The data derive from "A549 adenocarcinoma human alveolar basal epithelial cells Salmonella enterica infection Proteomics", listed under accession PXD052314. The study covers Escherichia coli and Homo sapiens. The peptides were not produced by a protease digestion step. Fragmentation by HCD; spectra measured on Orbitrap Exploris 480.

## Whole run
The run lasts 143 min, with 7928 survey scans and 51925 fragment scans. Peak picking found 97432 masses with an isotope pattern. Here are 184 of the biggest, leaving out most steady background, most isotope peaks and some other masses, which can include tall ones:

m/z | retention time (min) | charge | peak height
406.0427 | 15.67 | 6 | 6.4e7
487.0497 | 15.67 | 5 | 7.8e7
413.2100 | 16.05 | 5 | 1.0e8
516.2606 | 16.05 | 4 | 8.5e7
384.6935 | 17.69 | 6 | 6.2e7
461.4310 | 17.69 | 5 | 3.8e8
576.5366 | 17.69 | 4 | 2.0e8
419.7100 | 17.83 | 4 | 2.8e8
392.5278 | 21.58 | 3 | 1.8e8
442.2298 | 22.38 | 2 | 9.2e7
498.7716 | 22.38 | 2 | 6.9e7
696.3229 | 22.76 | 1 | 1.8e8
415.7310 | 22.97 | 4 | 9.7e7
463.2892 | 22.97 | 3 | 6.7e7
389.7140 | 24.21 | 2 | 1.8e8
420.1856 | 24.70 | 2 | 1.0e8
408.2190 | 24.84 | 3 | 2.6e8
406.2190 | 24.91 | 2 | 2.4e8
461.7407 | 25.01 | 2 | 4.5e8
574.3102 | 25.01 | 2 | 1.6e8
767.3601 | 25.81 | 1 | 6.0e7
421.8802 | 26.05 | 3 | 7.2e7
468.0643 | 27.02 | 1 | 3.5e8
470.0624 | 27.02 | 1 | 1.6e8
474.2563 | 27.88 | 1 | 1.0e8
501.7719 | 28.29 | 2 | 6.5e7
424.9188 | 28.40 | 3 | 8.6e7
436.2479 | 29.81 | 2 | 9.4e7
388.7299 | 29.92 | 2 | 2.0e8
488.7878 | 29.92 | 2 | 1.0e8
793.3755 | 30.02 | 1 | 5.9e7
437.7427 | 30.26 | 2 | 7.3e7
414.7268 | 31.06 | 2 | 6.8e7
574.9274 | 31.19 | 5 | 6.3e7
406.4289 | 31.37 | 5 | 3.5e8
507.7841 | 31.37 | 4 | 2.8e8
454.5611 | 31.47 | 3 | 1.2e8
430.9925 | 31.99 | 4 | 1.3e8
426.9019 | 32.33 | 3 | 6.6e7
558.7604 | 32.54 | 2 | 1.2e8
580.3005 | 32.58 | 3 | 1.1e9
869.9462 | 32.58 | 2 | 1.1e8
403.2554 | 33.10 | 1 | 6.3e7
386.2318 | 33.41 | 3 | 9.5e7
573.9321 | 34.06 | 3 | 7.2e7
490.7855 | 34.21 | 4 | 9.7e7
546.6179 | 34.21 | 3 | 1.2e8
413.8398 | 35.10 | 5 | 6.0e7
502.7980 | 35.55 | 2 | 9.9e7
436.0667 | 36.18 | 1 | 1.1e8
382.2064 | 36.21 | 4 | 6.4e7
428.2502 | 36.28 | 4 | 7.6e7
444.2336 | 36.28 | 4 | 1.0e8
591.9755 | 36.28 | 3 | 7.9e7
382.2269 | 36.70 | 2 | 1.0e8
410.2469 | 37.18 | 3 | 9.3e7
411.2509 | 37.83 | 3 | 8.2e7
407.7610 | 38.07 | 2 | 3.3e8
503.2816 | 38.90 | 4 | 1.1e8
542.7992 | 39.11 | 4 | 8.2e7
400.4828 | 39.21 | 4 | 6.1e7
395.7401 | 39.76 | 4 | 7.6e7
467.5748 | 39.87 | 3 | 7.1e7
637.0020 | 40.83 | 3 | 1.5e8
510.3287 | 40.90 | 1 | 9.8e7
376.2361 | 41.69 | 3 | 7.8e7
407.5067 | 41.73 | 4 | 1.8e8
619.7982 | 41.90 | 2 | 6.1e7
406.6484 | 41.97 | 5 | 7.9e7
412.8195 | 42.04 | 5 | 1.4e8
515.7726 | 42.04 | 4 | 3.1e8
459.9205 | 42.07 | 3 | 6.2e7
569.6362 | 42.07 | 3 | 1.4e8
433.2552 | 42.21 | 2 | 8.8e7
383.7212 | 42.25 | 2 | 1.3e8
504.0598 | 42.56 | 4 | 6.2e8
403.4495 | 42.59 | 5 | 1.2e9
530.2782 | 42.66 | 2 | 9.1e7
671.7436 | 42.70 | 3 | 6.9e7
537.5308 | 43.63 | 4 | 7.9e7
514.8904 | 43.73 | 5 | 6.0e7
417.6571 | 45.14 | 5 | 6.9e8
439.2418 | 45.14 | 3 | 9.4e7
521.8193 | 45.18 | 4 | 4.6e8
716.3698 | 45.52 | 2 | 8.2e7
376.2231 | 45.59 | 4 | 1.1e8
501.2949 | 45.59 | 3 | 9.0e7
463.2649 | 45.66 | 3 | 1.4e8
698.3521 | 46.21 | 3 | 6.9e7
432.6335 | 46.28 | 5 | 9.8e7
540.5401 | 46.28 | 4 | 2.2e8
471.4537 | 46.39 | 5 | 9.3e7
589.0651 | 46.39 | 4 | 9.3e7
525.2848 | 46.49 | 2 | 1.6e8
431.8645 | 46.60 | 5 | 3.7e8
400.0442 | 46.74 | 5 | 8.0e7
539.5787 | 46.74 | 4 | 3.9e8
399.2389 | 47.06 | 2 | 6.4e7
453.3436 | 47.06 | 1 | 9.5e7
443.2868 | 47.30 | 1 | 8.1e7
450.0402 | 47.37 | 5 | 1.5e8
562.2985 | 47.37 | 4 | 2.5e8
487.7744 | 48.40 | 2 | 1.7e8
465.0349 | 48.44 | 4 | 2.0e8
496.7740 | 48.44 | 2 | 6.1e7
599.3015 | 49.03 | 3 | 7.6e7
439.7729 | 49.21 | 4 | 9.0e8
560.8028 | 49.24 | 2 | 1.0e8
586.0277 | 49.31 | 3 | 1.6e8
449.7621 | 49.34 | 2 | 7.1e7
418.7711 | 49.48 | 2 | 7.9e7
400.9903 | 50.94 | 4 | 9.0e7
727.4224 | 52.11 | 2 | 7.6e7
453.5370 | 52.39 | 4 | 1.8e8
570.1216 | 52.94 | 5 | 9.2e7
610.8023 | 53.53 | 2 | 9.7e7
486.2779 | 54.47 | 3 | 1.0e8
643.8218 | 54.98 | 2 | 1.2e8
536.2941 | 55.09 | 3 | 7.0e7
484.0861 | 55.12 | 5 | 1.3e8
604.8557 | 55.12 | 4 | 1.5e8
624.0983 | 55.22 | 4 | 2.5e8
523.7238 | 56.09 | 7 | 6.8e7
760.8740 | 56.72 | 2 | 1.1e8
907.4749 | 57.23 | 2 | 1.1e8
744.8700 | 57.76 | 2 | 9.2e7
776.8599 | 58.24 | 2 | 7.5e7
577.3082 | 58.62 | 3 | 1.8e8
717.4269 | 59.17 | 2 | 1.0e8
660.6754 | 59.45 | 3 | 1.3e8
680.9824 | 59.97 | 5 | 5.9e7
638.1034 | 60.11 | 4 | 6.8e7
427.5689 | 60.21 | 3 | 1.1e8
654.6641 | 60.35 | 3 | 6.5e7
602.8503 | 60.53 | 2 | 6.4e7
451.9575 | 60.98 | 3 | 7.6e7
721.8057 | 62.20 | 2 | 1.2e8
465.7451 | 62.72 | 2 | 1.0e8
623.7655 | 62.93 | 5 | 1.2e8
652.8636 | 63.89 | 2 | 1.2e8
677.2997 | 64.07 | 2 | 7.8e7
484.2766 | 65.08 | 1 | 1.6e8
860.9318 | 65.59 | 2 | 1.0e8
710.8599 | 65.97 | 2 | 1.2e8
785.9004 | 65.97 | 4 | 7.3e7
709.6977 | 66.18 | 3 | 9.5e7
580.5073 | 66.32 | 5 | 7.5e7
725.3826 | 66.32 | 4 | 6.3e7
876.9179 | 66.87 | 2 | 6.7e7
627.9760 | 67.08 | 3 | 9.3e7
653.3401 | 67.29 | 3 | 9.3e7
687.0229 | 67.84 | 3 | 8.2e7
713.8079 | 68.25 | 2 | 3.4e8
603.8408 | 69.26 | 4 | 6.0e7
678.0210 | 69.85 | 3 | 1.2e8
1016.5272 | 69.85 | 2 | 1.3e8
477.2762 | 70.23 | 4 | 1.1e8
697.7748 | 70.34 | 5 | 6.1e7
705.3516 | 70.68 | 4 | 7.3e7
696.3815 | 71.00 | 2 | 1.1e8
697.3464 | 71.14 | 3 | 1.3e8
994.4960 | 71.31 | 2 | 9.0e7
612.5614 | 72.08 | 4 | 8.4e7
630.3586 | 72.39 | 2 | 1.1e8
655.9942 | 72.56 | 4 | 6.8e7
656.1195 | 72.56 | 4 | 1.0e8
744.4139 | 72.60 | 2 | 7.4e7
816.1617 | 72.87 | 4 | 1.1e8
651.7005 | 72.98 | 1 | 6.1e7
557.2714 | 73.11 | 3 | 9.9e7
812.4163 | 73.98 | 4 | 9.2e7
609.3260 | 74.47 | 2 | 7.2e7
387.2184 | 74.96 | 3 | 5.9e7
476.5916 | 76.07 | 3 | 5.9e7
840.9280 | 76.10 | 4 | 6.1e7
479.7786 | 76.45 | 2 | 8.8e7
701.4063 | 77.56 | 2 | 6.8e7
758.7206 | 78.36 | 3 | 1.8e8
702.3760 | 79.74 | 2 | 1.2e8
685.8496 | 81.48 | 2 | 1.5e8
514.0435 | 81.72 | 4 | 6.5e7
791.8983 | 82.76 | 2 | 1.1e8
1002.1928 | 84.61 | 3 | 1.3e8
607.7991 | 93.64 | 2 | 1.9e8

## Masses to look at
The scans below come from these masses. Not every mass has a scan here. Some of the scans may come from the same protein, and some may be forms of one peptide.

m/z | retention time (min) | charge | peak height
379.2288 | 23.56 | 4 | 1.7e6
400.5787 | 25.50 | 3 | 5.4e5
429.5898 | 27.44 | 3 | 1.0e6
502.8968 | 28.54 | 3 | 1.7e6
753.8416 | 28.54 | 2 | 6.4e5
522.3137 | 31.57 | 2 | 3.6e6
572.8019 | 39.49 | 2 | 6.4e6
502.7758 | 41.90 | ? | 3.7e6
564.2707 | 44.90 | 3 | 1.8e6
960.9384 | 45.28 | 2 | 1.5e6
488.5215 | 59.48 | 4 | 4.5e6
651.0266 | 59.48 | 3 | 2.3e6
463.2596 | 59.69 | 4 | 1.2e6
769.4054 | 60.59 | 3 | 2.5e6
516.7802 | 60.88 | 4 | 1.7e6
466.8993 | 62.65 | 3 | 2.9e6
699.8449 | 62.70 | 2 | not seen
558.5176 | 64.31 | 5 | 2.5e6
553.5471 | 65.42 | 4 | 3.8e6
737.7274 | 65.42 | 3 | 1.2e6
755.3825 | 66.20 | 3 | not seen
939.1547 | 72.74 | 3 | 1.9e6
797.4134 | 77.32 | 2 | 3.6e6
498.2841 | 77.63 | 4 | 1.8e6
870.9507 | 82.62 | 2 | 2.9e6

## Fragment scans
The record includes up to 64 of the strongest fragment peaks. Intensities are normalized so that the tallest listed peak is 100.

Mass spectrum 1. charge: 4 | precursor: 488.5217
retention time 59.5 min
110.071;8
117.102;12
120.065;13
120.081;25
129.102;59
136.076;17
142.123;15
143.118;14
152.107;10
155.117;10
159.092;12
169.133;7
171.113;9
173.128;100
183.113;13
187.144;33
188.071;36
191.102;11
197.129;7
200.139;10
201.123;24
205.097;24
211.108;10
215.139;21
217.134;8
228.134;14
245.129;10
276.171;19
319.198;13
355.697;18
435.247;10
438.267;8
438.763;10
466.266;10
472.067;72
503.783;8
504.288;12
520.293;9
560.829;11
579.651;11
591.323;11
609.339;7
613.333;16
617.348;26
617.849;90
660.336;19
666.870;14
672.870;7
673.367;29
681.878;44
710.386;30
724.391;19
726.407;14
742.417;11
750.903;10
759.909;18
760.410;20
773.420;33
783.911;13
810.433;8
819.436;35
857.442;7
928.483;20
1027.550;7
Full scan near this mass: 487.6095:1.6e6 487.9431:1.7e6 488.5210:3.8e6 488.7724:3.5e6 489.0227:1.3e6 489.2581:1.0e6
Potential peptides: {"LTVADIRKQSEPFFKAT": 0.99}
Source protein: Glucose-6-phosphate 1-dehydrogenase (G6PD, P11413)
Peak identities: 120.065 -> y1 | 191.102 -> y2 | 319.198 -> y3 | 466.266 -> y4 | 613.333 -> y5 | 710.386 -> y6 | 355.697 -> y6^2+ | 726.407 -> y12^2+ | 783.911 -> y13^2+ | 819.436 -> y14^2+ | 579.651 -> y15^3+ | 215.139 -> b2 | 810.433 -> y14-H2O^2+ | 197.129 -> b2-H2O | 187.144 -> a2 | 520.293 -> internal PFFK | 120.081 -> immonium F

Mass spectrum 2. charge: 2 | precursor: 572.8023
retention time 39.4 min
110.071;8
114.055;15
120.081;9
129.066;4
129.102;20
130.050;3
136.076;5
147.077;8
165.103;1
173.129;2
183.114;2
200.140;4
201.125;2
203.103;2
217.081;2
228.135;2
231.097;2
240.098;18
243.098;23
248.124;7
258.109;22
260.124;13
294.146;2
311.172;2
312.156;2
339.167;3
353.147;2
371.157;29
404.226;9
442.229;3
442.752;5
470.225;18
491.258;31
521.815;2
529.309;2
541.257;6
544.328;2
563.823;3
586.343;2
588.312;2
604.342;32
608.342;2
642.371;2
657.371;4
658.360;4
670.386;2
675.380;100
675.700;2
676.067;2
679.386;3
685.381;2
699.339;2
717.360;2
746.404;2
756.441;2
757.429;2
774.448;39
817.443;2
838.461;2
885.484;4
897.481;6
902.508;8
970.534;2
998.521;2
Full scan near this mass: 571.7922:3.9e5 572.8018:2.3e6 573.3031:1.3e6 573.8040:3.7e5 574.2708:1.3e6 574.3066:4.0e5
Potential peptides: {"[+42.0106]-AEQVALSRTQ": 0.99}
Source protein: Glucose-6-phosphate 1-dehydrogenase (G6PD, P11413)
Peak identities: 147.077 -> y1 | 248.124 -> y2 | 404.226 -> y3 | 491.258 -> y4 | 604.342 -> y5 | 675.380 -> y6 | 774.448 -> y7 | 902.508 -> y8 | 114.055 -> b1 | 243.098 -> b2 | 371.157 -> b3 | 470.225 -> b4 | 897.481 -> b8 | 998.521 -> b9 | 129.066 -> y1-H2O | 130.050 -> y1-NH3 | 231.097 -> y2-NH3 | 657.371 -> y6-H2O | 756.441 -> y7-H2O | 757.429 -> y7-NH3 | 885.484 -> y8-NH3 | 442.752 -> y8-H2O^2+ | 353.147 -> b3-H2O | 442.229 -> a4 | 970.534 -> a9 | 173.129 -> internal LS-CO | 183.114 -> internal LS-H2O | 200.140 -> internal QV-CO | 201.125 -> internal LS | 228.135 -> internal QV | 240.098 -> internal EQ-H2O | 258.109 -> internal EQ

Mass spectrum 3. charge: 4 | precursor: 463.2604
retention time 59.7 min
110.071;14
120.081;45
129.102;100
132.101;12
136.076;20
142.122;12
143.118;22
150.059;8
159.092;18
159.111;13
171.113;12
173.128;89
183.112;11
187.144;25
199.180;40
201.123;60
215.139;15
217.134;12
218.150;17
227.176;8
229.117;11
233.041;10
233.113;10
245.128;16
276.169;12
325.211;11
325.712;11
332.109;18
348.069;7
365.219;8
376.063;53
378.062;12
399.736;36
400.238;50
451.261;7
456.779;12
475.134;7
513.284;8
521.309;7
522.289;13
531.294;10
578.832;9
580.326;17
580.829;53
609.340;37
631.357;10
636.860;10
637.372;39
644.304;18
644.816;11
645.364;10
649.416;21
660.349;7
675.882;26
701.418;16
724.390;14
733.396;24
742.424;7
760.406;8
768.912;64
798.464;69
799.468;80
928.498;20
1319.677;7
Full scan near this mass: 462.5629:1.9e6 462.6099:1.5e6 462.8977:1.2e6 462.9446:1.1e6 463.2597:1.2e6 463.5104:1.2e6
Against scan 1, this peptide measures about 101.05 Da lighter. The peaks in common include that scan's b2. Moved by the same mass, divided by the ion's charge: scan 1's y3 to 218.150 (y2 here), y4 to 365.219 (y3 here), y6 to 609.340 (y5 here), y12^2+ to 675.882 (y11^2+ here), y13^2+ to 733.396 (y12^2+ here).
Potential peptides: {"LTVADIRKQSEPFFKA": 0.90}
Source protein: Glucose-6-phosphate 1-dehydrogenase (G6PD, P11413)
Peak identities: 218.150 -> y2 | 365.219 -> y3 | 183.112 -> y3^2+ | 609.340 -> y5 | 675.882 -> y11^2+ | 733.396 -> y12^2+ | 768.912 -> y13^2+ | 215.139 -> b2 | 201.123 -> y2-NH3 | 724.390 -> y12-H2O^2+ | 760.406 -> y13-NH3^2+ | 187.144 -> a2 | 120.081 -> immonium F

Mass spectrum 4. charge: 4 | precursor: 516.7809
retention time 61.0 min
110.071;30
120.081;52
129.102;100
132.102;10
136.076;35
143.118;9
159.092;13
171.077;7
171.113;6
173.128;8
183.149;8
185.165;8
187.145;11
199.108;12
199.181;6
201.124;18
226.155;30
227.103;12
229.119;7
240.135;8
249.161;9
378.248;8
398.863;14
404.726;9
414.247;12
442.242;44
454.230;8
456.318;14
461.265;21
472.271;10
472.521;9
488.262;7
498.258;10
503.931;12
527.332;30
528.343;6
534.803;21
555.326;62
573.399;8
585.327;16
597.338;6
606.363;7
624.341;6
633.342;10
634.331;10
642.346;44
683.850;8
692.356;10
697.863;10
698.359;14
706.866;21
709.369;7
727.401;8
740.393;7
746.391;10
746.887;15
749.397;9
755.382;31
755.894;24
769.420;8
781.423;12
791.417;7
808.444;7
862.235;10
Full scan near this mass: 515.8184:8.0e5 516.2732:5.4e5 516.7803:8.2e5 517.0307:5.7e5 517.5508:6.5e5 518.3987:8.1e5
Potential peptides: {"RDGLLPENTFIVGYARSR": 0.99}
Source protein: Glucose-6-phosphate 1-dehydrogenase (G6PD, P11413)
Peak identities: 709.369 -> y6 | 808.444 -> y7 | 404.726 -> y7^2+ | 461.265 -> y8^2+ | 534.803 -> y9^2+ | 585.327 -> y10^2+ | 642.346 -> y11^2+ | 706.866 -> y12^2+ | 503.931 -> y13^3+ | 442.242 -> b4 | 555.326 -> b5 | 781.423 -> b7 | 692.356 -> y6-NH3 | 791.417 -> y7-NH3 | 633.342 -> y11-H2O^2+ | 746.391 -> y13-H2O^2+ | 746.887 -> y13-NH3^2+ | 698.359 -> b13-NH3^2+ | 414.247 -> a4 | 527.332 -> a5 | 143.118 -> internal GL-CO | 171.113 -> internal GL | 199.108 -> internal PE-CO | 227.103 -> internal PE | 454.230 -> internal LPEN | 120.081 -> immonium F | 136.076 -> immonium Y

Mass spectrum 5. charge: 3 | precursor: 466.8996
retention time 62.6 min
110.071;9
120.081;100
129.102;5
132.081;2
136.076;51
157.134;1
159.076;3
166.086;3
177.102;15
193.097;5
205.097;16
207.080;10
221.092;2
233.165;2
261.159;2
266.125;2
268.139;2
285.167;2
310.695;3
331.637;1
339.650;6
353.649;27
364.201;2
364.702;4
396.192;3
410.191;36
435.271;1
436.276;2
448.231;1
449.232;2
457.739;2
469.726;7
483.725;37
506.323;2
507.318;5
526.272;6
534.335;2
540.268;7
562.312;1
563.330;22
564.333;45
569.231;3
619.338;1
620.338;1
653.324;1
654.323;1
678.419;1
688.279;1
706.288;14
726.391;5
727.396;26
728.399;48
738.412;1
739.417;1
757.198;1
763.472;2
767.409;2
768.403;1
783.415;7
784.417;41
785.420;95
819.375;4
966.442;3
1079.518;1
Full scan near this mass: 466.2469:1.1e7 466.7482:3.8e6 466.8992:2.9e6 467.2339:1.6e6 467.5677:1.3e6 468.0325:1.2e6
Potential peptides: {"HQSDTHIFIIMG": 0.99}
Source protein: Glucose-6-phosphate 1-dehydrogenase (G6PD, P11413)
Peak identities: 207.080 -> y2 | 266.125 -> b2 | 569.231 -> b5 | 706.288 -> b6 | 353.649 -> b6^2+ | 819.375 -> b7 | 410.191 -> b7^2+ | 966.442 -> b8 | 483.725 -> b8^2+ | 1079.518 -> b9 | 540.268 -> b9^2+ | 688.279 -> b6-H2O | 653.324 -> b11-H2O^2+ | 110.071 -> immonium H | 120.081 -> immonium F
Looks chimeric with: FGYGARLF (2+), giving 166.086 -> y1 | 205.097 -> b2 | 435.271 -> y3 | 563.330 -> y5 | 726.391 -> y6 | 783.415 -> y7

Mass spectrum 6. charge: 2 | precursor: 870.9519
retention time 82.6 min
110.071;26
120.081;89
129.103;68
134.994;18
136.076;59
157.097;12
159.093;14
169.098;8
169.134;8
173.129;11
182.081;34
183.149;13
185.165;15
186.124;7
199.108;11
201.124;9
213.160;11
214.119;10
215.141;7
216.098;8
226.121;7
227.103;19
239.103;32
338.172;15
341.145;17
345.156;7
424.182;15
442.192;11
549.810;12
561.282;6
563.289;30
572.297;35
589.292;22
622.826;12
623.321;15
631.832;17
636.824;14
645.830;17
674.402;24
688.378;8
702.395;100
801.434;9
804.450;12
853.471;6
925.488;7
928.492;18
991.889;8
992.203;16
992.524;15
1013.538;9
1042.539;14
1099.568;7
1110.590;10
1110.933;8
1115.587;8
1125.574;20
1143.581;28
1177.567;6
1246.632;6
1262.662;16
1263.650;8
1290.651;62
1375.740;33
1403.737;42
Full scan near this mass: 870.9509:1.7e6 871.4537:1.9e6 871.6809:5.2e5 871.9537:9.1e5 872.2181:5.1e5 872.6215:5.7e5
Potential peptides: {"FRDGLLPENTFIVGY": 0.99}
Source protein: Glucose-6-phosphate 1-dehydrogenase (G6PD, P11413)
Peak identities: 182.081 -> y1 | 239.103 -> y2 | 338.172 -> y3 | 702.395 -> b6 | 928.492 -> b8 | 1042.539 -> b9 | 1143.581 -> b10 | 572.297 -> b10^2+ | 1290.651 -> b11 | 645.830 -> b11^2+ | 1403.737 -> b12 | 1125.574 -> b10-H2O | 563.289 -> b10-H2O^2+ | 636.824 -> b11-H2O^2+ | 674.402 -> a6 | 1115.587 -> a10 | 1262.662 -> a11 | 1375.740 -> a12 | 129.103 -> internal VG-CO | 157.097 -> internal VG | 185.165 -> internal IV-CO | 199.108 -> internal PE-CO | 213.160 -> internal IV | 216.098 -> internal NT | 227.103 -> internal PE | 341.145 -> internal PEN | 442.192 -> internal PENT | 120.081 -> immonium F | 136.076 -> immonium Y

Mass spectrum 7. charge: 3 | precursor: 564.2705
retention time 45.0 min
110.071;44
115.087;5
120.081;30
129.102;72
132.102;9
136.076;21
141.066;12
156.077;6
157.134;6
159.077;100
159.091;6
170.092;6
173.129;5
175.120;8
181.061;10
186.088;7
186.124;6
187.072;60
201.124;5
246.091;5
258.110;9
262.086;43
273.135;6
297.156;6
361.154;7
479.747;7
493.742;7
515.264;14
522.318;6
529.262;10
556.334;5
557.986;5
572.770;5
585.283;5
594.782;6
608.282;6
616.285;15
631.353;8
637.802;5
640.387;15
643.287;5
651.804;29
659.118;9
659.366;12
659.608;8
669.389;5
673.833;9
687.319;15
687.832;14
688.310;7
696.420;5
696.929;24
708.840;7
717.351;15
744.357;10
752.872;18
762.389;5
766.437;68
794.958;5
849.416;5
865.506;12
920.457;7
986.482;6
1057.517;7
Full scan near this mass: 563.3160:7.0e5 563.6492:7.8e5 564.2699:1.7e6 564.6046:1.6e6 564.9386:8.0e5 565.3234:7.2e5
Potential peptides: {"DAASYQRLNSHMNAL": 0.90}
Source protein: Glucose-6-phosphate 1-dehydrogenase (G6PD, P11413)
Peak identities: 132.102 -> y1 | 585.283 -> y5 | 673.833 -> y11^2+ | 717.351 -> y12^2+ | 752.872 -> y13^2+ | 187.072 -> b2 | 258.110 -> b3 | 708.840 -> y12-NH3^2+ | 744.357 -> y13-NH3^2+ | 159.077 -> a2 | 110.071 -> immonium H | 136.076 -> immonium Y

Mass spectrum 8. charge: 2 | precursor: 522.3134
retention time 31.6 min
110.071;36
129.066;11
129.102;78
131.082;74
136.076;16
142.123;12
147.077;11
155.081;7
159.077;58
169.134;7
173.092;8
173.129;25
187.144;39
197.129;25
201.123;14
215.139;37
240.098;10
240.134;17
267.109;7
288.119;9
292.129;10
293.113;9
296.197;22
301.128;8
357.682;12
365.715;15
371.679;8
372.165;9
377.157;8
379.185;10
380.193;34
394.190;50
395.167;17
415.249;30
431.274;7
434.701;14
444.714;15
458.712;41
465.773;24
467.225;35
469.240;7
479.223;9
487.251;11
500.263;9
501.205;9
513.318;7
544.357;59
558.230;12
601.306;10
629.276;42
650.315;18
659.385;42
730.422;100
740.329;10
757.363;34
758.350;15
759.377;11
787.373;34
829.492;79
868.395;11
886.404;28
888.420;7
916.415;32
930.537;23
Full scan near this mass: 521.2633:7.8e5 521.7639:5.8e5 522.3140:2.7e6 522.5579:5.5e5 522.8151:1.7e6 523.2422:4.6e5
Potential peptides: {"LTVADIRKQ": 0.99}
Source protein: Glucose-6-phosphate 1-dehydrogenase (G6PD, P11413)
Peak identities: 147.077 -> y1 | 431.274 -> y3 | 544.357 -> y4 | 659.385 -> y5 | 730.422 -> y6 | 365.715 -> y6^2+ | 829.492 -> y7 | 415.249 -> y7^2+ | 930.537 -> y8 | 465.773 -> y8^2+ | 215.139 -> b2 | 129.066 -> y1-H2O | 197.129 -> b2-H2O | 296.197 -> b3-H2O | 187.144 -> a2 | 513.318 -> internal DIRK

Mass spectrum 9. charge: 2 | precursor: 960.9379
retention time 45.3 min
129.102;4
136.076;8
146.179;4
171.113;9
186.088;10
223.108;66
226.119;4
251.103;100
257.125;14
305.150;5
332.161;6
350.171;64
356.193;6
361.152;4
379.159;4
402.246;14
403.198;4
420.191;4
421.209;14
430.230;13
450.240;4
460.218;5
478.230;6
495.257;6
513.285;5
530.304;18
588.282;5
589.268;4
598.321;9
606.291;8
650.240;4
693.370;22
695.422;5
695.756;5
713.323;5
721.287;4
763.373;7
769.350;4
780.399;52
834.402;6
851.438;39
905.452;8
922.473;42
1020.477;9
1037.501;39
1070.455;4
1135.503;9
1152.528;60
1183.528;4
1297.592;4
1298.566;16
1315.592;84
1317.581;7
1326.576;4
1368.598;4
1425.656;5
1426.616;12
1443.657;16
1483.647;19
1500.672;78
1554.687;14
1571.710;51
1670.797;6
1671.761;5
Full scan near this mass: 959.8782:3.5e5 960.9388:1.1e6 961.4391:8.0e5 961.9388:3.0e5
Potential peptides: {"SYVAGQYDDAASYQRLN": 0.99}
Source protein: Glucose-6-phosphate 1-dehydrogenase (G6PD, P11413)
Peak identities: 402.246 -> y3 | 530.304 -> y4 | 693.370 -> y5 | 780.399 -> y6 | 851.438 -> y7 | 922.473 -> y8 | 1037.501 -> y9 | 1152.528 -> y10 | 1315.592 -> y11 | 1443.657 -> y12 | 1500.672 -> y13 | 1571.710 -> y14 | 251.103 -> b2 | 350.171 -> b3 | 421.209 -> b4 | 478.230 -> b5 | 606.291 -> b6 | 769.350 -> b7 | 763.373 -> y6-NH3 | 905.452 -> y8-NH3 | 1020.477 -> y9-NH3 | 1135.503 -> y10-NH3 | 1297.592 -> y11-H2O | 1298.566 -> y11-NH3 | 1426.616 -> y12-NH3 | 713.323 -> y12-H2O^2+ | 1483.647 -> y13-NH3 | 1554.687 -> y14-NH3 | 332.161 -> b3-H2O | 403.198 -> b4-H2O | 460.218 -> b5-H2O | 588.282 -> b6-H2O | 589.268 -> b6-NH3 | 223.108 -> a2 | 171.113 -> internal VA | 186.088 -> internal GQ | 257.125 -> internal AGQ | 356.193 -> internal VAGQ | 361.152 -> internal SYQ-H2O | 379.159 -> internal SYQ | 420.191 -> internal AGQY | 136.076 -> immonium Y

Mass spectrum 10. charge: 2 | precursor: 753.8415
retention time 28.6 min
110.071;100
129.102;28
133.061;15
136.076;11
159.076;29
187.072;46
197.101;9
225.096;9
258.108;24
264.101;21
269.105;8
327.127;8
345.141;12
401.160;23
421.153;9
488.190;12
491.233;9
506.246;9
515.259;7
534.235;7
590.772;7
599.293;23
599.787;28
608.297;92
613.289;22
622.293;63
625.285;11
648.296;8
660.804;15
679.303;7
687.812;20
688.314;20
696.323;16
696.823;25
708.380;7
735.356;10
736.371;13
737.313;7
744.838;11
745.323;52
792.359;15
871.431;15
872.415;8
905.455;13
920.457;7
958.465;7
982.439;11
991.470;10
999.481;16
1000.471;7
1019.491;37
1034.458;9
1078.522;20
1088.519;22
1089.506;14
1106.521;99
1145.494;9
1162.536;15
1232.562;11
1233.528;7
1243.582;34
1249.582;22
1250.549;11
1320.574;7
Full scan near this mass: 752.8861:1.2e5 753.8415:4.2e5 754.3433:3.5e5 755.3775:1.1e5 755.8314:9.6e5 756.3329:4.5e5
Against scan 7, this peptide measures about 184.12 Da lighter. Recurring here: that scan's b2 and b3. Moved by the same mass, divided by the ion's charge: that scan's y5 to 401.160 (y3 here), y12^2+ to 625.285 (y10^2+ here), y13^2+ to 660.804 (y11^2+ here).
Potential peptides: {"DAASYQRLNSHMN": 0.99}
Source protein: Glucose-6-phosphate 1-dehydrogenase (G6PD, P11413)
Peak identities: 133.061 -> y1 | 264.101 -> y2 | 401.160 -> y3 | 488.190 -> y4 | 871.431 -> y7 | 999.481 -> y8 | 1162.536 -> y9 | 1249.582 -> y10 | 625.285 -> y10^2+ | 660.804 -> y11^2+ | 696.323 -> y12^2+ | 187.072 -> b2 | 258.108 -> b3 | 345.141 -> b4 | 792.359 -> b7 | 905.455 -> b8 | 1019.491 -> b9 | 1106.521 -> b10 | 1243.582 -> b11 | 622.293 -> b11^2+ | 687.812 -> b12^2+ | 982.439 -> y8-NH3 | 491.233 -> y8-H2O^2+ | 1232.562 -> y10-NH3 | 327.127 -> b4-H2O | 1088.519 -> b10-H2O | 1089.506 -> b10-NH3 | 613.289 -> b11-H2O^2+ | 679.303 -> b12-NH3^2+ | 159.076 -> a2 | 1078.522 -> a10 | 744.838 -> p-H2O^2+ | 745.323 -> p-NH3^2+ | 197.101 -> internal SH-CO | 225.096 -> internal SH | 269.105 -> internal HM | 110.071 -> immonium H | 136.076 -> immonium Y | 688.314 -> b12^2+ iso1 | 696.823 -> y12^2+ iso1

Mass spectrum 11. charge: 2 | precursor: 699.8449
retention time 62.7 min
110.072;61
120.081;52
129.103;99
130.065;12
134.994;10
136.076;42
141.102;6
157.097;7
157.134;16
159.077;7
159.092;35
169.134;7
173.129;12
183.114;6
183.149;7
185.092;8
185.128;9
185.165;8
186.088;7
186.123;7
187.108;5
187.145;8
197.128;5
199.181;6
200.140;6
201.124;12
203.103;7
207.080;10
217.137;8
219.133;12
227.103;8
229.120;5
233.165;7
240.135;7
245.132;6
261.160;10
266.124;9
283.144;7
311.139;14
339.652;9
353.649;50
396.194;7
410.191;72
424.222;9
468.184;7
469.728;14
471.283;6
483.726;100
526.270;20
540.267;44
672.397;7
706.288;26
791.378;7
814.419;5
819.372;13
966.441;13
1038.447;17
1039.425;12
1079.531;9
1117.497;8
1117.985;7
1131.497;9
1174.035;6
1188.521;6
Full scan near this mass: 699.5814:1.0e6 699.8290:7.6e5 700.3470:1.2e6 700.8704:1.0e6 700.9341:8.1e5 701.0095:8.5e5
Same neutral mass as scan 5, in a different charge state and at about the same time. Recurring here: that scan's b6^2+, b7, b7^2+, b8, b8^2+, b9, b9^2+ and y2.
Potential peptides: {"HQSDTHIFIIMG": 0.99}
Source protein: Glucose-6-phosphate 1-dehydrogenase (G6PD, P11413)
Peak identities: 207.080 -> y2 | 266.124 -> b2 | 468.184 -> b4 | 706.288 -> b6 | 353.649 -> b6^2+ | 819.372 -> b7 | 410.191 -> b7^2+ | 966.441 -> b8 | 483.726 -> b8^2+ | 1079.531 -> b9 | 540.267 -> b9^2+ | 791.378 -> a7 | 217.137 -> internal IM-CO | 233.165 -> internal IF-CO | 245.132 -> internal IM | 261.160 -> internal IF | 110.072 -> immonium H | 120.081 -> immonium F

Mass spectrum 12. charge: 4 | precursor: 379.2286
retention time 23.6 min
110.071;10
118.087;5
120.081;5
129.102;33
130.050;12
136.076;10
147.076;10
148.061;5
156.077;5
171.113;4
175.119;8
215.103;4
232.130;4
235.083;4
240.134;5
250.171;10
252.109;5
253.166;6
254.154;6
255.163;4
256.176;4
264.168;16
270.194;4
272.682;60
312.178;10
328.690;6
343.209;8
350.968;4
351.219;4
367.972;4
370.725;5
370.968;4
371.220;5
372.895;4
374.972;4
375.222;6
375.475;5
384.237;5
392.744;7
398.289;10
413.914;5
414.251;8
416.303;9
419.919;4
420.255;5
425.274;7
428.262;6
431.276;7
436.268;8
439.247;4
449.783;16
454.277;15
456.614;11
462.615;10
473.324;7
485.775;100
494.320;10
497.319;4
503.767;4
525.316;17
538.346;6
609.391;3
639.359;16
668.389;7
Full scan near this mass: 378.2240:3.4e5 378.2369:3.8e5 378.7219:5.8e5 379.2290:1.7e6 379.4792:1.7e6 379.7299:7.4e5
Potential peptides: {"ARSRLTVADIRKQ": 0.95}
Source protein: Glucose-6-phosphate 1-dehydrogenase (G6PD, P11413)
Peak identities: 147.076 -> y1 | 431.276 -> y3 | 272.682 -> y4^2+ | 343.209 -> b6^2+ | 392.744 -> b7^2+ | 428.262 -> b8^2+ | 485.775 -> b9^2+ | 413.914 -> b11^3+ | 456.614 -> b12^3+ | 130.050 -> y1-NH3 | 264.168 -> y4-NH3^2+ | 668.389 -> b6-NH3 | 374.972 -> p-NH3^4+ | 171.113 -> internal VA | 270.194 -> internal RL | 398.289 -> internal IRK | 375.222 -> p-NH3^4+ iso1 | 375.475 -> p-NH3^4+ iso2

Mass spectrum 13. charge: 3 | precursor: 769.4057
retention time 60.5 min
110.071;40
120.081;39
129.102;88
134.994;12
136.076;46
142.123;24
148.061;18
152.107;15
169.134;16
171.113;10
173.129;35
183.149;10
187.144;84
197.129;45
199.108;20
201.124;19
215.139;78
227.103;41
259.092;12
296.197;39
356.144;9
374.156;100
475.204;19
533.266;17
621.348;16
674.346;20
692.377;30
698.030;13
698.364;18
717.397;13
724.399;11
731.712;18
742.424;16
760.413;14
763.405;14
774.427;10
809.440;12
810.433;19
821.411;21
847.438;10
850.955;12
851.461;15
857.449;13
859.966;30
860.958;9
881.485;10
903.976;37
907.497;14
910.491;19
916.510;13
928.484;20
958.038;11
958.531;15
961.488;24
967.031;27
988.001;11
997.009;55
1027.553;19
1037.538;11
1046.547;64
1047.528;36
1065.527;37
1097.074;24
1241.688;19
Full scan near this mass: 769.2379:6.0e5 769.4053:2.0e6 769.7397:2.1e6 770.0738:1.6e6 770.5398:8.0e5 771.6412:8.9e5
Compared with scan 1, this peptide measures about 355.14 Da heavier. The peaks in common include that scan's b2. Moved by the same mass, divided by the ion's charge: scan 1's y1 to 475.204 (y4 here), y4 to 821.411 (y7 here), y6 to 1065.527 (y9 here), y6^2+ to 533.266 (y9^2+ here), y12^2+ to 903.976 (y15^2+ here).
Potential peptides: {"LTVADIRKQSEPFFKATPEE": 0.99}
Source protein: Glucose-6-phosphate 1-dehydrogenase (G6PD, P11413)
Peak identities: 148.061 -> y1 | 374.156 -> y3 | 475.204 -> y4 | 821.411 -> y7 | 1065.527 -> y9 | 533.266 -> y9^2+ | 847.438 -> y14^2+ | 903.976 -> y15^2+ | 961.488 -> y16^2+ | 997.009 -> y17^2+ | 1046.547 -> y18^2+ | 698.030 -> y18^3+ | 1097.074 -> y19^2+ | 731.712 -> y19^3+ | 215.139 -> b2 | 1241.688 -> b11 | 621.348 -> b11^2+ | 916.510 -> b16^2+ | 967.031 -> b17^2+ | 259.092 -> y2-H2O | 356.144 -> y3-H2O | 988.001 -> y17-H2O^2+ | 1037.538 -> y18-H2O^2+ | 197.129 -> b2-H2O | 296.197 -> b3-H2O | 907.497 -> b16-H2O^2+ | 187.144 -> a2 | 763.405 -> p-H2O^3+ | 171.113 -> internal VA | 173.129 -> internal TV-CO | 199.108 -> internal TP | 201.124 -> internal TV | 227.103 -> internal EP | 692.377 -> internal PFFKAT | 120.081 -> immonium F | 698.364 -> y18^3+ iso1

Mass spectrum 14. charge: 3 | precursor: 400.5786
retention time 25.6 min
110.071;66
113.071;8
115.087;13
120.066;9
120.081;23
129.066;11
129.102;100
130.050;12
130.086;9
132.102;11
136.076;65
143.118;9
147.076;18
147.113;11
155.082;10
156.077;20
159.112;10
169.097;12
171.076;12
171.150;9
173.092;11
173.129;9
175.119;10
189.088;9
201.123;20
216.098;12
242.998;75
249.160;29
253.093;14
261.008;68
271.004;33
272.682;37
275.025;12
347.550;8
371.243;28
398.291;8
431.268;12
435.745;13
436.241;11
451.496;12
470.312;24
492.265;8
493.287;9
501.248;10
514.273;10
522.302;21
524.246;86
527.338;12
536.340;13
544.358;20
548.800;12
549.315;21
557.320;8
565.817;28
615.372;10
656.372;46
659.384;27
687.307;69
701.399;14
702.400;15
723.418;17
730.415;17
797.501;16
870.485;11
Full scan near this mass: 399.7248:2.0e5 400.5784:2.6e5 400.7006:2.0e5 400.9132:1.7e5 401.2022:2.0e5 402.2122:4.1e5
Against scan 8, this peptide measures about 156.10 Da heavier. The peaks in common include scan 8's y1, y3, y4, y5 and y6. Moved by the same mass: that scan's b2 to 371.243 (b3 here).
Potential peptides: {"RLTVADIRKQ": 0.99}
Source protein: Glucose-6-phosphate 1-dehydrogenase (G6PD, P11413)
Peak identities: 147.076 -> y1 | 431.268 -> y3 | 544.358 -> y4 | 272.682 -> y4^2+ | 659.384 -> y5 | 730.415 -> y6 | 371.243 -> b3 | 470.312 -> b4 | 656.372 -> b6 | 527.338 -> b9^2+ | 129.066 -> y1-H2O | 130.050 -> y1-NH3

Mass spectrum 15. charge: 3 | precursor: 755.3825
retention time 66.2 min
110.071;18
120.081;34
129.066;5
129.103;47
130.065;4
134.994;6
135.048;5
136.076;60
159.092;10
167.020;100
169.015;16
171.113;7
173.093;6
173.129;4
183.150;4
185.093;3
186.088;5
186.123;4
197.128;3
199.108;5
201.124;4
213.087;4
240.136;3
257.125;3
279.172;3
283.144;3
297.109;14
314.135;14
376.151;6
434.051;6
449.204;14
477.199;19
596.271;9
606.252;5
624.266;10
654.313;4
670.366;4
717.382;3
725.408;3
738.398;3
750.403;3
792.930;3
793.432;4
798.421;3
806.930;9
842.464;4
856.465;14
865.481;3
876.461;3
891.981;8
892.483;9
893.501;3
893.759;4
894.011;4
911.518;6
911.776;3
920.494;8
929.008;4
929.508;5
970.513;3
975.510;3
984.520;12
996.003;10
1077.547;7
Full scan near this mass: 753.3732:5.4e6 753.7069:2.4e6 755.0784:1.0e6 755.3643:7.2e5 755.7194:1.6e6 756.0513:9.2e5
Potential peptides: {"KLKLEDFFARNSYVAGQYD": 0.90}
Source protein: Glucose-6-phosphate 1-dehydrogenase (G6PD, P11413)
Peak identities: 297.109 -> y2 | 806.930 -> b13^2+ | 856.465 -> b14^2+ | 891.981 -> b15^2+ | 920.494 -> b16^2+ | 984.520 -> b17^2+ | 798.421 -> b13-NH3^2+ | 975.510 -> b17-H2O^2+ | 257.125 -> internal AGQ | 120.081 -> immonium F | 136.076 -> immonium Y | 892.483 -> b15^2+ iso1

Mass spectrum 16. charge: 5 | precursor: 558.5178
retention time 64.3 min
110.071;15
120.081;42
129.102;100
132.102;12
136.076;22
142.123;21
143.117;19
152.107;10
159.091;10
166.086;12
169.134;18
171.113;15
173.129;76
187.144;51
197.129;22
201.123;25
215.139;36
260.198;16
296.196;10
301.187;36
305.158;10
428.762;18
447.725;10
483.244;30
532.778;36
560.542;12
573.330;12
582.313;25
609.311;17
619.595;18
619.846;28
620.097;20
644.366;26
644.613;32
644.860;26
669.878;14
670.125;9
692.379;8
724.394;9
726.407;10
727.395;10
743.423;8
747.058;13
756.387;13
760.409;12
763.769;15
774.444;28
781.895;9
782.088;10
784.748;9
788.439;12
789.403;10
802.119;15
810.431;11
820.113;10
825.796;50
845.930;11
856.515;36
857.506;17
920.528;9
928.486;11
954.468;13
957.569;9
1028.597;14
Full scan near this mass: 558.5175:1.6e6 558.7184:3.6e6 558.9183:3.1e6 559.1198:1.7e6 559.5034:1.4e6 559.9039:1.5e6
Against scan 13, the neutral mass is about 482.36 Da heavier. Shared peaks include scan 13's b2. Shifted by that mass, divided by the ion's charge: scan 13's y3 to 856.515 (y7 here), y4 to 957.569 (y8 here), y9^2+ to 774.444 (y13^2+ here).
Potential peptides: {"LTVADIRKQSEPFFKATPEEKLKL": 0.99}
Source protein: Glucose-6-phosphate 1-dehydrogenase (G6PD, P11413)
Peak identities: 132.102 -> y1 | 260.198 -> y2 | 187.144 -> y3^2+ | 856.515 -> y7 | 428.762 -> y7^2+ | 957.569 -> y8 | 1028.597 -> y9 | 774.444 -> y13^2+ | 763.769 -> y19^3+ | 802.119 -> y20^3+ | 825.796 -> y21^3+ | 215.139 -> b2 | 669.878 -> b12^2+ | 197.129 -> b2-H2O | 296.196 -> b3-H2O | 301.187 -> internal KAT | 692.379 -> internal PFFKAT | 120.081 -> immonium F

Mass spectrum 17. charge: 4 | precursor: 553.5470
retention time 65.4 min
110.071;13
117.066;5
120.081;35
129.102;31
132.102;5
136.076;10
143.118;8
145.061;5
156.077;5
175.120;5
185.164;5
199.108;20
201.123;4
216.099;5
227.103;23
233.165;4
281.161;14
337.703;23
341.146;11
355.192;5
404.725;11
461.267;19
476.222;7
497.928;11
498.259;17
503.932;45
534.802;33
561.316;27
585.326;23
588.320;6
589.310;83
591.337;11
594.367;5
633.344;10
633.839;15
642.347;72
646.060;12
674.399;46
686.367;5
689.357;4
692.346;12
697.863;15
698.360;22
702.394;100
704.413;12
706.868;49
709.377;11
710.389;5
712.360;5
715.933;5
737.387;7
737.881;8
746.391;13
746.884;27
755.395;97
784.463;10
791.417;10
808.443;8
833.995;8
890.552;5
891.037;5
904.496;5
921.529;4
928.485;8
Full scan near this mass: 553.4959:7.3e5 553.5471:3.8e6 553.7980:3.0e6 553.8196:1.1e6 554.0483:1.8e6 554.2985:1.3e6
Compared with scan 4, this peptide measures about 147.06 Da heavier. Recurring here: that scan's y7, y7^2+, y8^2+, y9^2+, y10^2+, y11^2+, y12^2+ and y13^3+. Shifted by that mass: scan 4's b4 to 589.310 (b5 here), b5 to 702.394 (b6 here), b7 to 928.485 (b8 here).
Potential peptides: {"FRDGLLPENTFIVGYARSR": 0.99}
Source protein: Glucose-6-phosphate 1-dehydrogenase (G6PD, P11413)
Peak identities: 175.120 -> y1 | 709.377 -> y6 | 355.192 -> y6^2+ | 808.443 -> y7 | 404.725 -> y7^2+ | 921.529 -> y8 | 461.267 -> y8^2+ | 534.802 -> y9^2+ | 585.326 -> y10^2+ | 642.347 -> y11^2+ | 706.868 -> y12^2+ | 755.395 -> y13^2+ | 503.932 -> y13^3+ | 476.222 -> b4 | 589.310 -> b5 | 702.394 -> b6 | 928.485 -> b8 | 692.346 -> y6-NH3 | 791.417 -> y7-NH3 | 904.496 -> y8-NH3 | 633.344 -> y11-H2O^2+ | 633.839 -> y11-NH3^2+ | 697.863 -> y12-H2O^2+ | 698.360 -> y12-NH3^2+ | 746.391 -> y13-H2O^2+ | 746.884 -> y13-NH3^2+ | 561.316 -> a5 | 674.399 -> a6 | 199.108 -> internal PE-CO | 216.099 -> internal NT | 227.103 -> internal PE | 341.146 -> internal PEN | 120.081 -> immonium F | 136.076 -> immonium Y

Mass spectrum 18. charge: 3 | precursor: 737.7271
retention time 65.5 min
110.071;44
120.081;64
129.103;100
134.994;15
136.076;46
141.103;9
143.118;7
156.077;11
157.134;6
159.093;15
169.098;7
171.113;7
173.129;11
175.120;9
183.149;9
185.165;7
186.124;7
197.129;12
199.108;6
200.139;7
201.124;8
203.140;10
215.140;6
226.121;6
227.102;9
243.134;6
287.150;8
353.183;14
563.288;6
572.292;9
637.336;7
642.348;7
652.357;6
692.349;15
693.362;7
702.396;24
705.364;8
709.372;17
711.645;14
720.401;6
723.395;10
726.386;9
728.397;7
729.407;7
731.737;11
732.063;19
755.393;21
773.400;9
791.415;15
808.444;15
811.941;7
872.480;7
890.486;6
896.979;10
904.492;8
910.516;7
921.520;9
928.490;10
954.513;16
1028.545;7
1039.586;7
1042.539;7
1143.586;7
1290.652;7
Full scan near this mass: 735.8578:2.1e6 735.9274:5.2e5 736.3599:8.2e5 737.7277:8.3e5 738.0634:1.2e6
Same neutral mass as scan 17, at another charge and at about the same time. Shared peaks include that scan's b6, b8, y1, y6, y7, y8, y11^2+ and y13^2+.
Potential peptides: {"FRDGLLPENTFIVGYARSR": 0.99}
Source protein: Glucose-6-phosphate 1-dehydrogenase (G6PD, P11413)
Peak identities: 175.120 -> y1 | 652.357 -> y5 | 709.372 -> y6 | 808.444 -> y7 | 921.520 -> y8 | 642.348 -> y11^2+ | 755.393 -> y13^2+ | 811.941 -> y14^2+ | 896.979 -> y16^2+ | 954.513 -> y17^2+ | 702.396 -> b6 | 928.490 -> b8 | 1042.539 -> b9 | 1143.586 -> b10 | 572.292 -> b10^2+ | 1290.652 -> b11 | 692.349 -> y6-NH3 | 791.415 -> y7-NH3 | 904.492 -> y8-NH3 | 287.150 -> b2-NH3 | 563.288 -> b10-H2O^2+ | 693.362 -> b12-H2O^2+ | 731.737 -> p-H2O^3+ | 732.063 -> p-NH3^3+ | 143.118 -> internal GL-CO | 171.113 -> internal GL | 199.108 -> internal PE-CO | 227.102 -> internal PE | 120.081 -> immonium F | 136.076 -> immonium Y

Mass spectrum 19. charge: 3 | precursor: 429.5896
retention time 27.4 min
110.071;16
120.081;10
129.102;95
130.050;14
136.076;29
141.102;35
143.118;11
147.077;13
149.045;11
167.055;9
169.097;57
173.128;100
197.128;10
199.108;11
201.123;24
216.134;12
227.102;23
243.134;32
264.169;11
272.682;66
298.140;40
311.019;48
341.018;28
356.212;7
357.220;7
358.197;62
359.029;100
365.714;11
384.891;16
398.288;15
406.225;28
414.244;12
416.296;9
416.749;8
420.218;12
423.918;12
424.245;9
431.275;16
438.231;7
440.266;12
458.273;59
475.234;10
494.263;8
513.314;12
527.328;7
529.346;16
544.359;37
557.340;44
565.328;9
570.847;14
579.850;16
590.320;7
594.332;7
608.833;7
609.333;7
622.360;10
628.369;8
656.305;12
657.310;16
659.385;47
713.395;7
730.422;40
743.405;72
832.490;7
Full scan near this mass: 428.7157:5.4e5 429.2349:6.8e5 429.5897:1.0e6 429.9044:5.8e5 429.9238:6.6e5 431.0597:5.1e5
Against scan 14, this peptide measures about 87.03 Da heavier. Shared peaks include scan 14's y1, y3, y4, y4^2+, y5 and y6. Moved by the same mass, divided by the ion's charge: scan 14's b3 to 458.273 (b4 here), b4 to 557.340 (b5 here), b6 to 743.405 (b7 here), b9^2+ to 570.847 (b10^2+ here).
Potential peptides: {"SRLTVADIRKQ": 0.99}
Source protein: Glucose-6-phosphate 1-dehydrogenase (G6PD, P11413)
Peak identities: 147.077 -> y1 | 431.275 -> y3 | 544.359 -> y4 | 272.682 -> y4^2+ | 659.385 -> y5 | 730.422 -> y6 | 365.714 -> y6^2+ | 458.273 -> b4 | 557.340 -> b5 | 743.405 -> b7 | 570.847 -> b10^2+ | 130.050 -> y1-NH3 | 414.244 -> y3-NH3 | 527.328 -> y4-NH3 | 264.169 -> y4-NH3^2+ | 713.395 -> y6-NH3 | 513.314 -> y9-H2O^2+ | 440.266 -> b4-H2O | 529.346 -> a5 | 423.918 -> p-NH3^3+ | 398.288 -> internal IRK

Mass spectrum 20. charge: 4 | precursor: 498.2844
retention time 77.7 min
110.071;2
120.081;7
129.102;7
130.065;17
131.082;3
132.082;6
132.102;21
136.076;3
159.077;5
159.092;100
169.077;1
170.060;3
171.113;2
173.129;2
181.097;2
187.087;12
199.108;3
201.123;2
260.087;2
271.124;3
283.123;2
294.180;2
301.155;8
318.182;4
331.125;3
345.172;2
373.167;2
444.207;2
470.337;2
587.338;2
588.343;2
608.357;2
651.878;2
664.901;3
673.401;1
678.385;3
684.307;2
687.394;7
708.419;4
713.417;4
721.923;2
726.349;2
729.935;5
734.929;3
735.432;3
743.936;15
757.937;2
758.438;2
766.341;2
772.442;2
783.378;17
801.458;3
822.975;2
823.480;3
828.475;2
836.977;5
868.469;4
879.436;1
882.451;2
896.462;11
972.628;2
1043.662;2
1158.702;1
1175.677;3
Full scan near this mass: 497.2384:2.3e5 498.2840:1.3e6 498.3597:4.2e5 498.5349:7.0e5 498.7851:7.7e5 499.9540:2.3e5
Potential peptides: {"ASGDLAKKKIYPTIWWL": 0.99}
Source protein: Glucose-6-phosphate 1-dehydrogenase (G6PD, P11413)
Peak identities: 132.102 -> y1 | 318.182 -> y2 | 159.077 -> b2 | 331.125 -> b4 | 444.207 -> b5 | 1175.677 -> b11 | 588.343 -> b11^2+ | 687.394 -> b13^2+ | 743.936 -> b14^2+ | 836.977 -> b15^2+ | 729.935 -> y11-NH3^2+ | 678.385 -> b13-H2O^2+ | 734.929 -> b14-H2O^2+ | 131.082 -> a2 | 171.113 -> internal PT-CO | 181.097 -> internal PT-H2O | 199.108 -> internal PT | 260.087 -> internal SGD | 345.172 -> internal WW-CO | 373.167 -> internal WW | 136.076 -> immonium Y | 159.092 -> immonium W | 735.432 -> b14-H2O^2+ iso1

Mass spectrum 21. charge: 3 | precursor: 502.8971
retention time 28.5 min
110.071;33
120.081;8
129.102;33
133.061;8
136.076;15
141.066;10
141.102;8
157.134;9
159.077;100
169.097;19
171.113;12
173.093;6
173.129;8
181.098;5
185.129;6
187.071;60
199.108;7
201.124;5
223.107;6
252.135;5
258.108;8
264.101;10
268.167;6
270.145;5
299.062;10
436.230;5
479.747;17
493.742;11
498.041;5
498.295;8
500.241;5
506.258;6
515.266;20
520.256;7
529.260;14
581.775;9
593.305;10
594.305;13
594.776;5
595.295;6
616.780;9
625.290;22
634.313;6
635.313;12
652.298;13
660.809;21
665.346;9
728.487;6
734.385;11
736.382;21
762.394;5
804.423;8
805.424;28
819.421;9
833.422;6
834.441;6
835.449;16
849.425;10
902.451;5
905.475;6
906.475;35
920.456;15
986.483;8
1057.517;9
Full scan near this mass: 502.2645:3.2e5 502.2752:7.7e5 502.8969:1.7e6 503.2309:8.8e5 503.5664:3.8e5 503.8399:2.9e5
Same neutral mass as scan 10, at another charge and at about the same time. Shared peaks include that scan's b2, b3, y1, y2, y10^2+ and y11^2+.
Potential peptides: {"DAASYQRLNSHMN": 0.99}
Source protein: Glucose-6-phosphate 1-dehydrogenase (G6PD, P11413)
Peak identities: 133.061 -> y1 | 264.101 -> y2 | 500.241 -> y8^2+ | 581.775 -> y9^2+ | 625.290 -> y10^2+ | 660.809 -> y11^2+ | 187.071 -> b2 | 258.108 -> b3 | 616.780 -> y10-NH3^2+ | 652.298 -> y11-NH3^2+ | 159.077 -> a2 | 110.071 -> immonium H | 136.076 -> immonium Y

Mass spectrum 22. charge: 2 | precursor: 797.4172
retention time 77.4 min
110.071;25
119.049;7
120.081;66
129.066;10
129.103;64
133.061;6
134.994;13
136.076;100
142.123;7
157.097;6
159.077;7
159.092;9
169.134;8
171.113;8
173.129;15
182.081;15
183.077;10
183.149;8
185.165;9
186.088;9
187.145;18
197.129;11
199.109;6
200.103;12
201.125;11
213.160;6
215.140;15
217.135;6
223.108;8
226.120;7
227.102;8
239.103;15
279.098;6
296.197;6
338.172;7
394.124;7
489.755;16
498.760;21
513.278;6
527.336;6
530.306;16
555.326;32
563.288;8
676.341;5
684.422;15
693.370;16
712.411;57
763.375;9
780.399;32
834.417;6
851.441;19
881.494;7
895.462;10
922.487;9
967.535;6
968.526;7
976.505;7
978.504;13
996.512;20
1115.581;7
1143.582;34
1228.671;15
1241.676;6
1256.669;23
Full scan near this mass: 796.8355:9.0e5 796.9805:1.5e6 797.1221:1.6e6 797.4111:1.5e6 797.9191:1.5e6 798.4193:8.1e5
Against scan 6, this peptide measures about 147.07 Da lighter. Shared peaks include scan 6's y1, y2 and y3. Moved by the same mass, divided by the ion's charge: scan 6's b6 to 555.326 (b5 here), b9 to 895.462 (b8 here), b10 to 996.512 (b9 here), b10^2+ to 498.760 (b9^2+ here), b11 to 1143.582 (b10 here).
Potential peptides: {"RDGLLPENTFIVGY": 0.99}
Source protein: Glucose-6-phosphate 1-dehydrogenase (G6PD, P11413)
Peak identities: 182.081 -> y1 | 239.103 -> y2 | 338.172 -> y3 | 555.326 -> b5 | 895.462 -> b8 | 996.512 -> b9 | 498.760 -> b9^2+ | 1143.582 -> b10 | 1256.669 -> b11 | 978.504 -> b9-H2O | 489.755 -> b9-H2O^2+ | 563.288 -> b10-H2O^2+ | 1115.581 -> a10 | 1228.671 -> a11 | 120.081 -> immonium F | 136.076 -> immonium Y

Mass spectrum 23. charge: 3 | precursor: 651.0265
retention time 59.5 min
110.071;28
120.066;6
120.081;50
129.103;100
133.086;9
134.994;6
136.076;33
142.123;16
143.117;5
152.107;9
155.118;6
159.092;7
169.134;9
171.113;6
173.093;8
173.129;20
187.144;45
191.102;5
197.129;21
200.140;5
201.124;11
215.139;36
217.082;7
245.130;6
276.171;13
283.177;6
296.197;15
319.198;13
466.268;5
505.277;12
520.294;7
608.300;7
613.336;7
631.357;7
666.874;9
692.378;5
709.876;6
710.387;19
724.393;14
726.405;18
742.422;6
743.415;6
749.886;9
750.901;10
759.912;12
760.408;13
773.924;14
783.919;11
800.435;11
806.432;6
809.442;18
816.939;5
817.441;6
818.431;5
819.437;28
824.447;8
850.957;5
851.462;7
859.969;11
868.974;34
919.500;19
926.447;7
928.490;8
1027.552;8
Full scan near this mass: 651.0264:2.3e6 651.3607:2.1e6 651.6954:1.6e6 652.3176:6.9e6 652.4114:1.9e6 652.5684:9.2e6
The same neutral mass as scan 1, in a different charge state and at about the same time. Recurring here: scan 1's y2, y3, y4, y5, y6, y12^2+, y13^2+ and y14^2+.
Potential peptides: {"LTVADIRKQSEPFFKAT": 0.99}
Source protein: Glucose-6-phosphate 1-dehydrogenase (G6PD, P11413)
Peak identities: 120.066 -> y1 | 191.102 -> y2 | 319.198 -> y3 | 466.268 -> y4 | 613.336 -> y5 | 710.387 -> y6 | 726.405 -> y12^2+ | 783.919 -> y13^2+ | 819.437 -> y14^2+ | 868.974 -> y15^2+ | 919.500 -> y16^2+ | 215.139 -> b2 | 743.415 -> b13^2+ | 816.939 -> b14^2+ | 173.093 -> y2-H2O | 692.378 -> y6-H2O | 859.969 -> y15-H2O^2+ | 197.129 -> b2-H2O | 296.197 -> b3-H2O | 187.144 -> a2 | 143.117 -> internal VA-CO | 171.113 -> internal VA | 173.129 -> internal TV-CO | 200.140 -> internal KA | 201.124 -> internal TV | 217.082 -> internal SE | 245.130 -> internal PF | 276.171 -> internal FK | 520.294 -> internal PFFK | 120.081 -> immonium F | 817.441 -> b14^2+ iso1

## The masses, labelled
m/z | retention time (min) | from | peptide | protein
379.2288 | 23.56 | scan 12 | ARSRLTVADIRKQ | G6PD
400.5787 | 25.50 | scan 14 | RLTVADIRKQ | G6PD
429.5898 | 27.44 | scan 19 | SRLTVADIRKQ | G6PD
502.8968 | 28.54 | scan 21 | DAASYQRLNSHMN | G6PD
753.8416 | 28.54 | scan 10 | DAASYQRLNSHMN | G6PD
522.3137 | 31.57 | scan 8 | LTVADIRKQ | G6PD
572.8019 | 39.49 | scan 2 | [+42.0106]-AEQVALSRTQ | G6PD
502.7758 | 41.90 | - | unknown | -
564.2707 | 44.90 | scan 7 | DAASYQRLNSHMNAL | G6PD
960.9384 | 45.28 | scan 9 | SYVAGQYDDAASYQRLN | G6PD
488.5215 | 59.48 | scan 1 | LTVADIRKQSEPFFKAT | G6PD
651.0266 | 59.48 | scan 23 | LTVADIRKQSEPFFKAT | G6PD
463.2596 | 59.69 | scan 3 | LTVADIRKQSEPFFKA | G6PD
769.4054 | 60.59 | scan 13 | LTVADIRKQSEPFFKATPEE | G6PD
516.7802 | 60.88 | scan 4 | RDGLLPENTFIVGYARSR | G6PD
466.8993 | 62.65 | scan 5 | HQSDTHIFIIMG | G6PD
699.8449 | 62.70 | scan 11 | HQSDTHIFIIMG | G6PD
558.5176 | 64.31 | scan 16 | LTVADIRKQSEPFFKATPEEKLKL | G6PD
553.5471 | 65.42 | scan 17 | FRDGLLPENTFIVGYARSR | G6PD
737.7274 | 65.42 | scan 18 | FRDGLLPENTFIVGYARSR | G6PD
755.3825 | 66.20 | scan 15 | KLKLEDFFARNSYVAGQYD | G6PD
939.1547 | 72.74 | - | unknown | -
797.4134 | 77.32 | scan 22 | RDGLLPENTFIVGY | G6PD
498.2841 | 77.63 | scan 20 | ASGDLAKKKIYPTIWWL | G6PD
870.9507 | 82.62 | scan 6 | FRDGLLPENTFIVGY | G6PD

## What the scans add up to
- Scans 1, 2, 3, 4, 5, 6, 7, 8, 9, 10, 11, 12, 13, 14, 15, 16, 17, 18, 19, 20, 21, 22 and 23: 19 peptides of Glucose-6-phosphate 1-dehydrogenase (G6PD, P11413). These scans cover residues 2-11 and 27-128 of its 515 residues.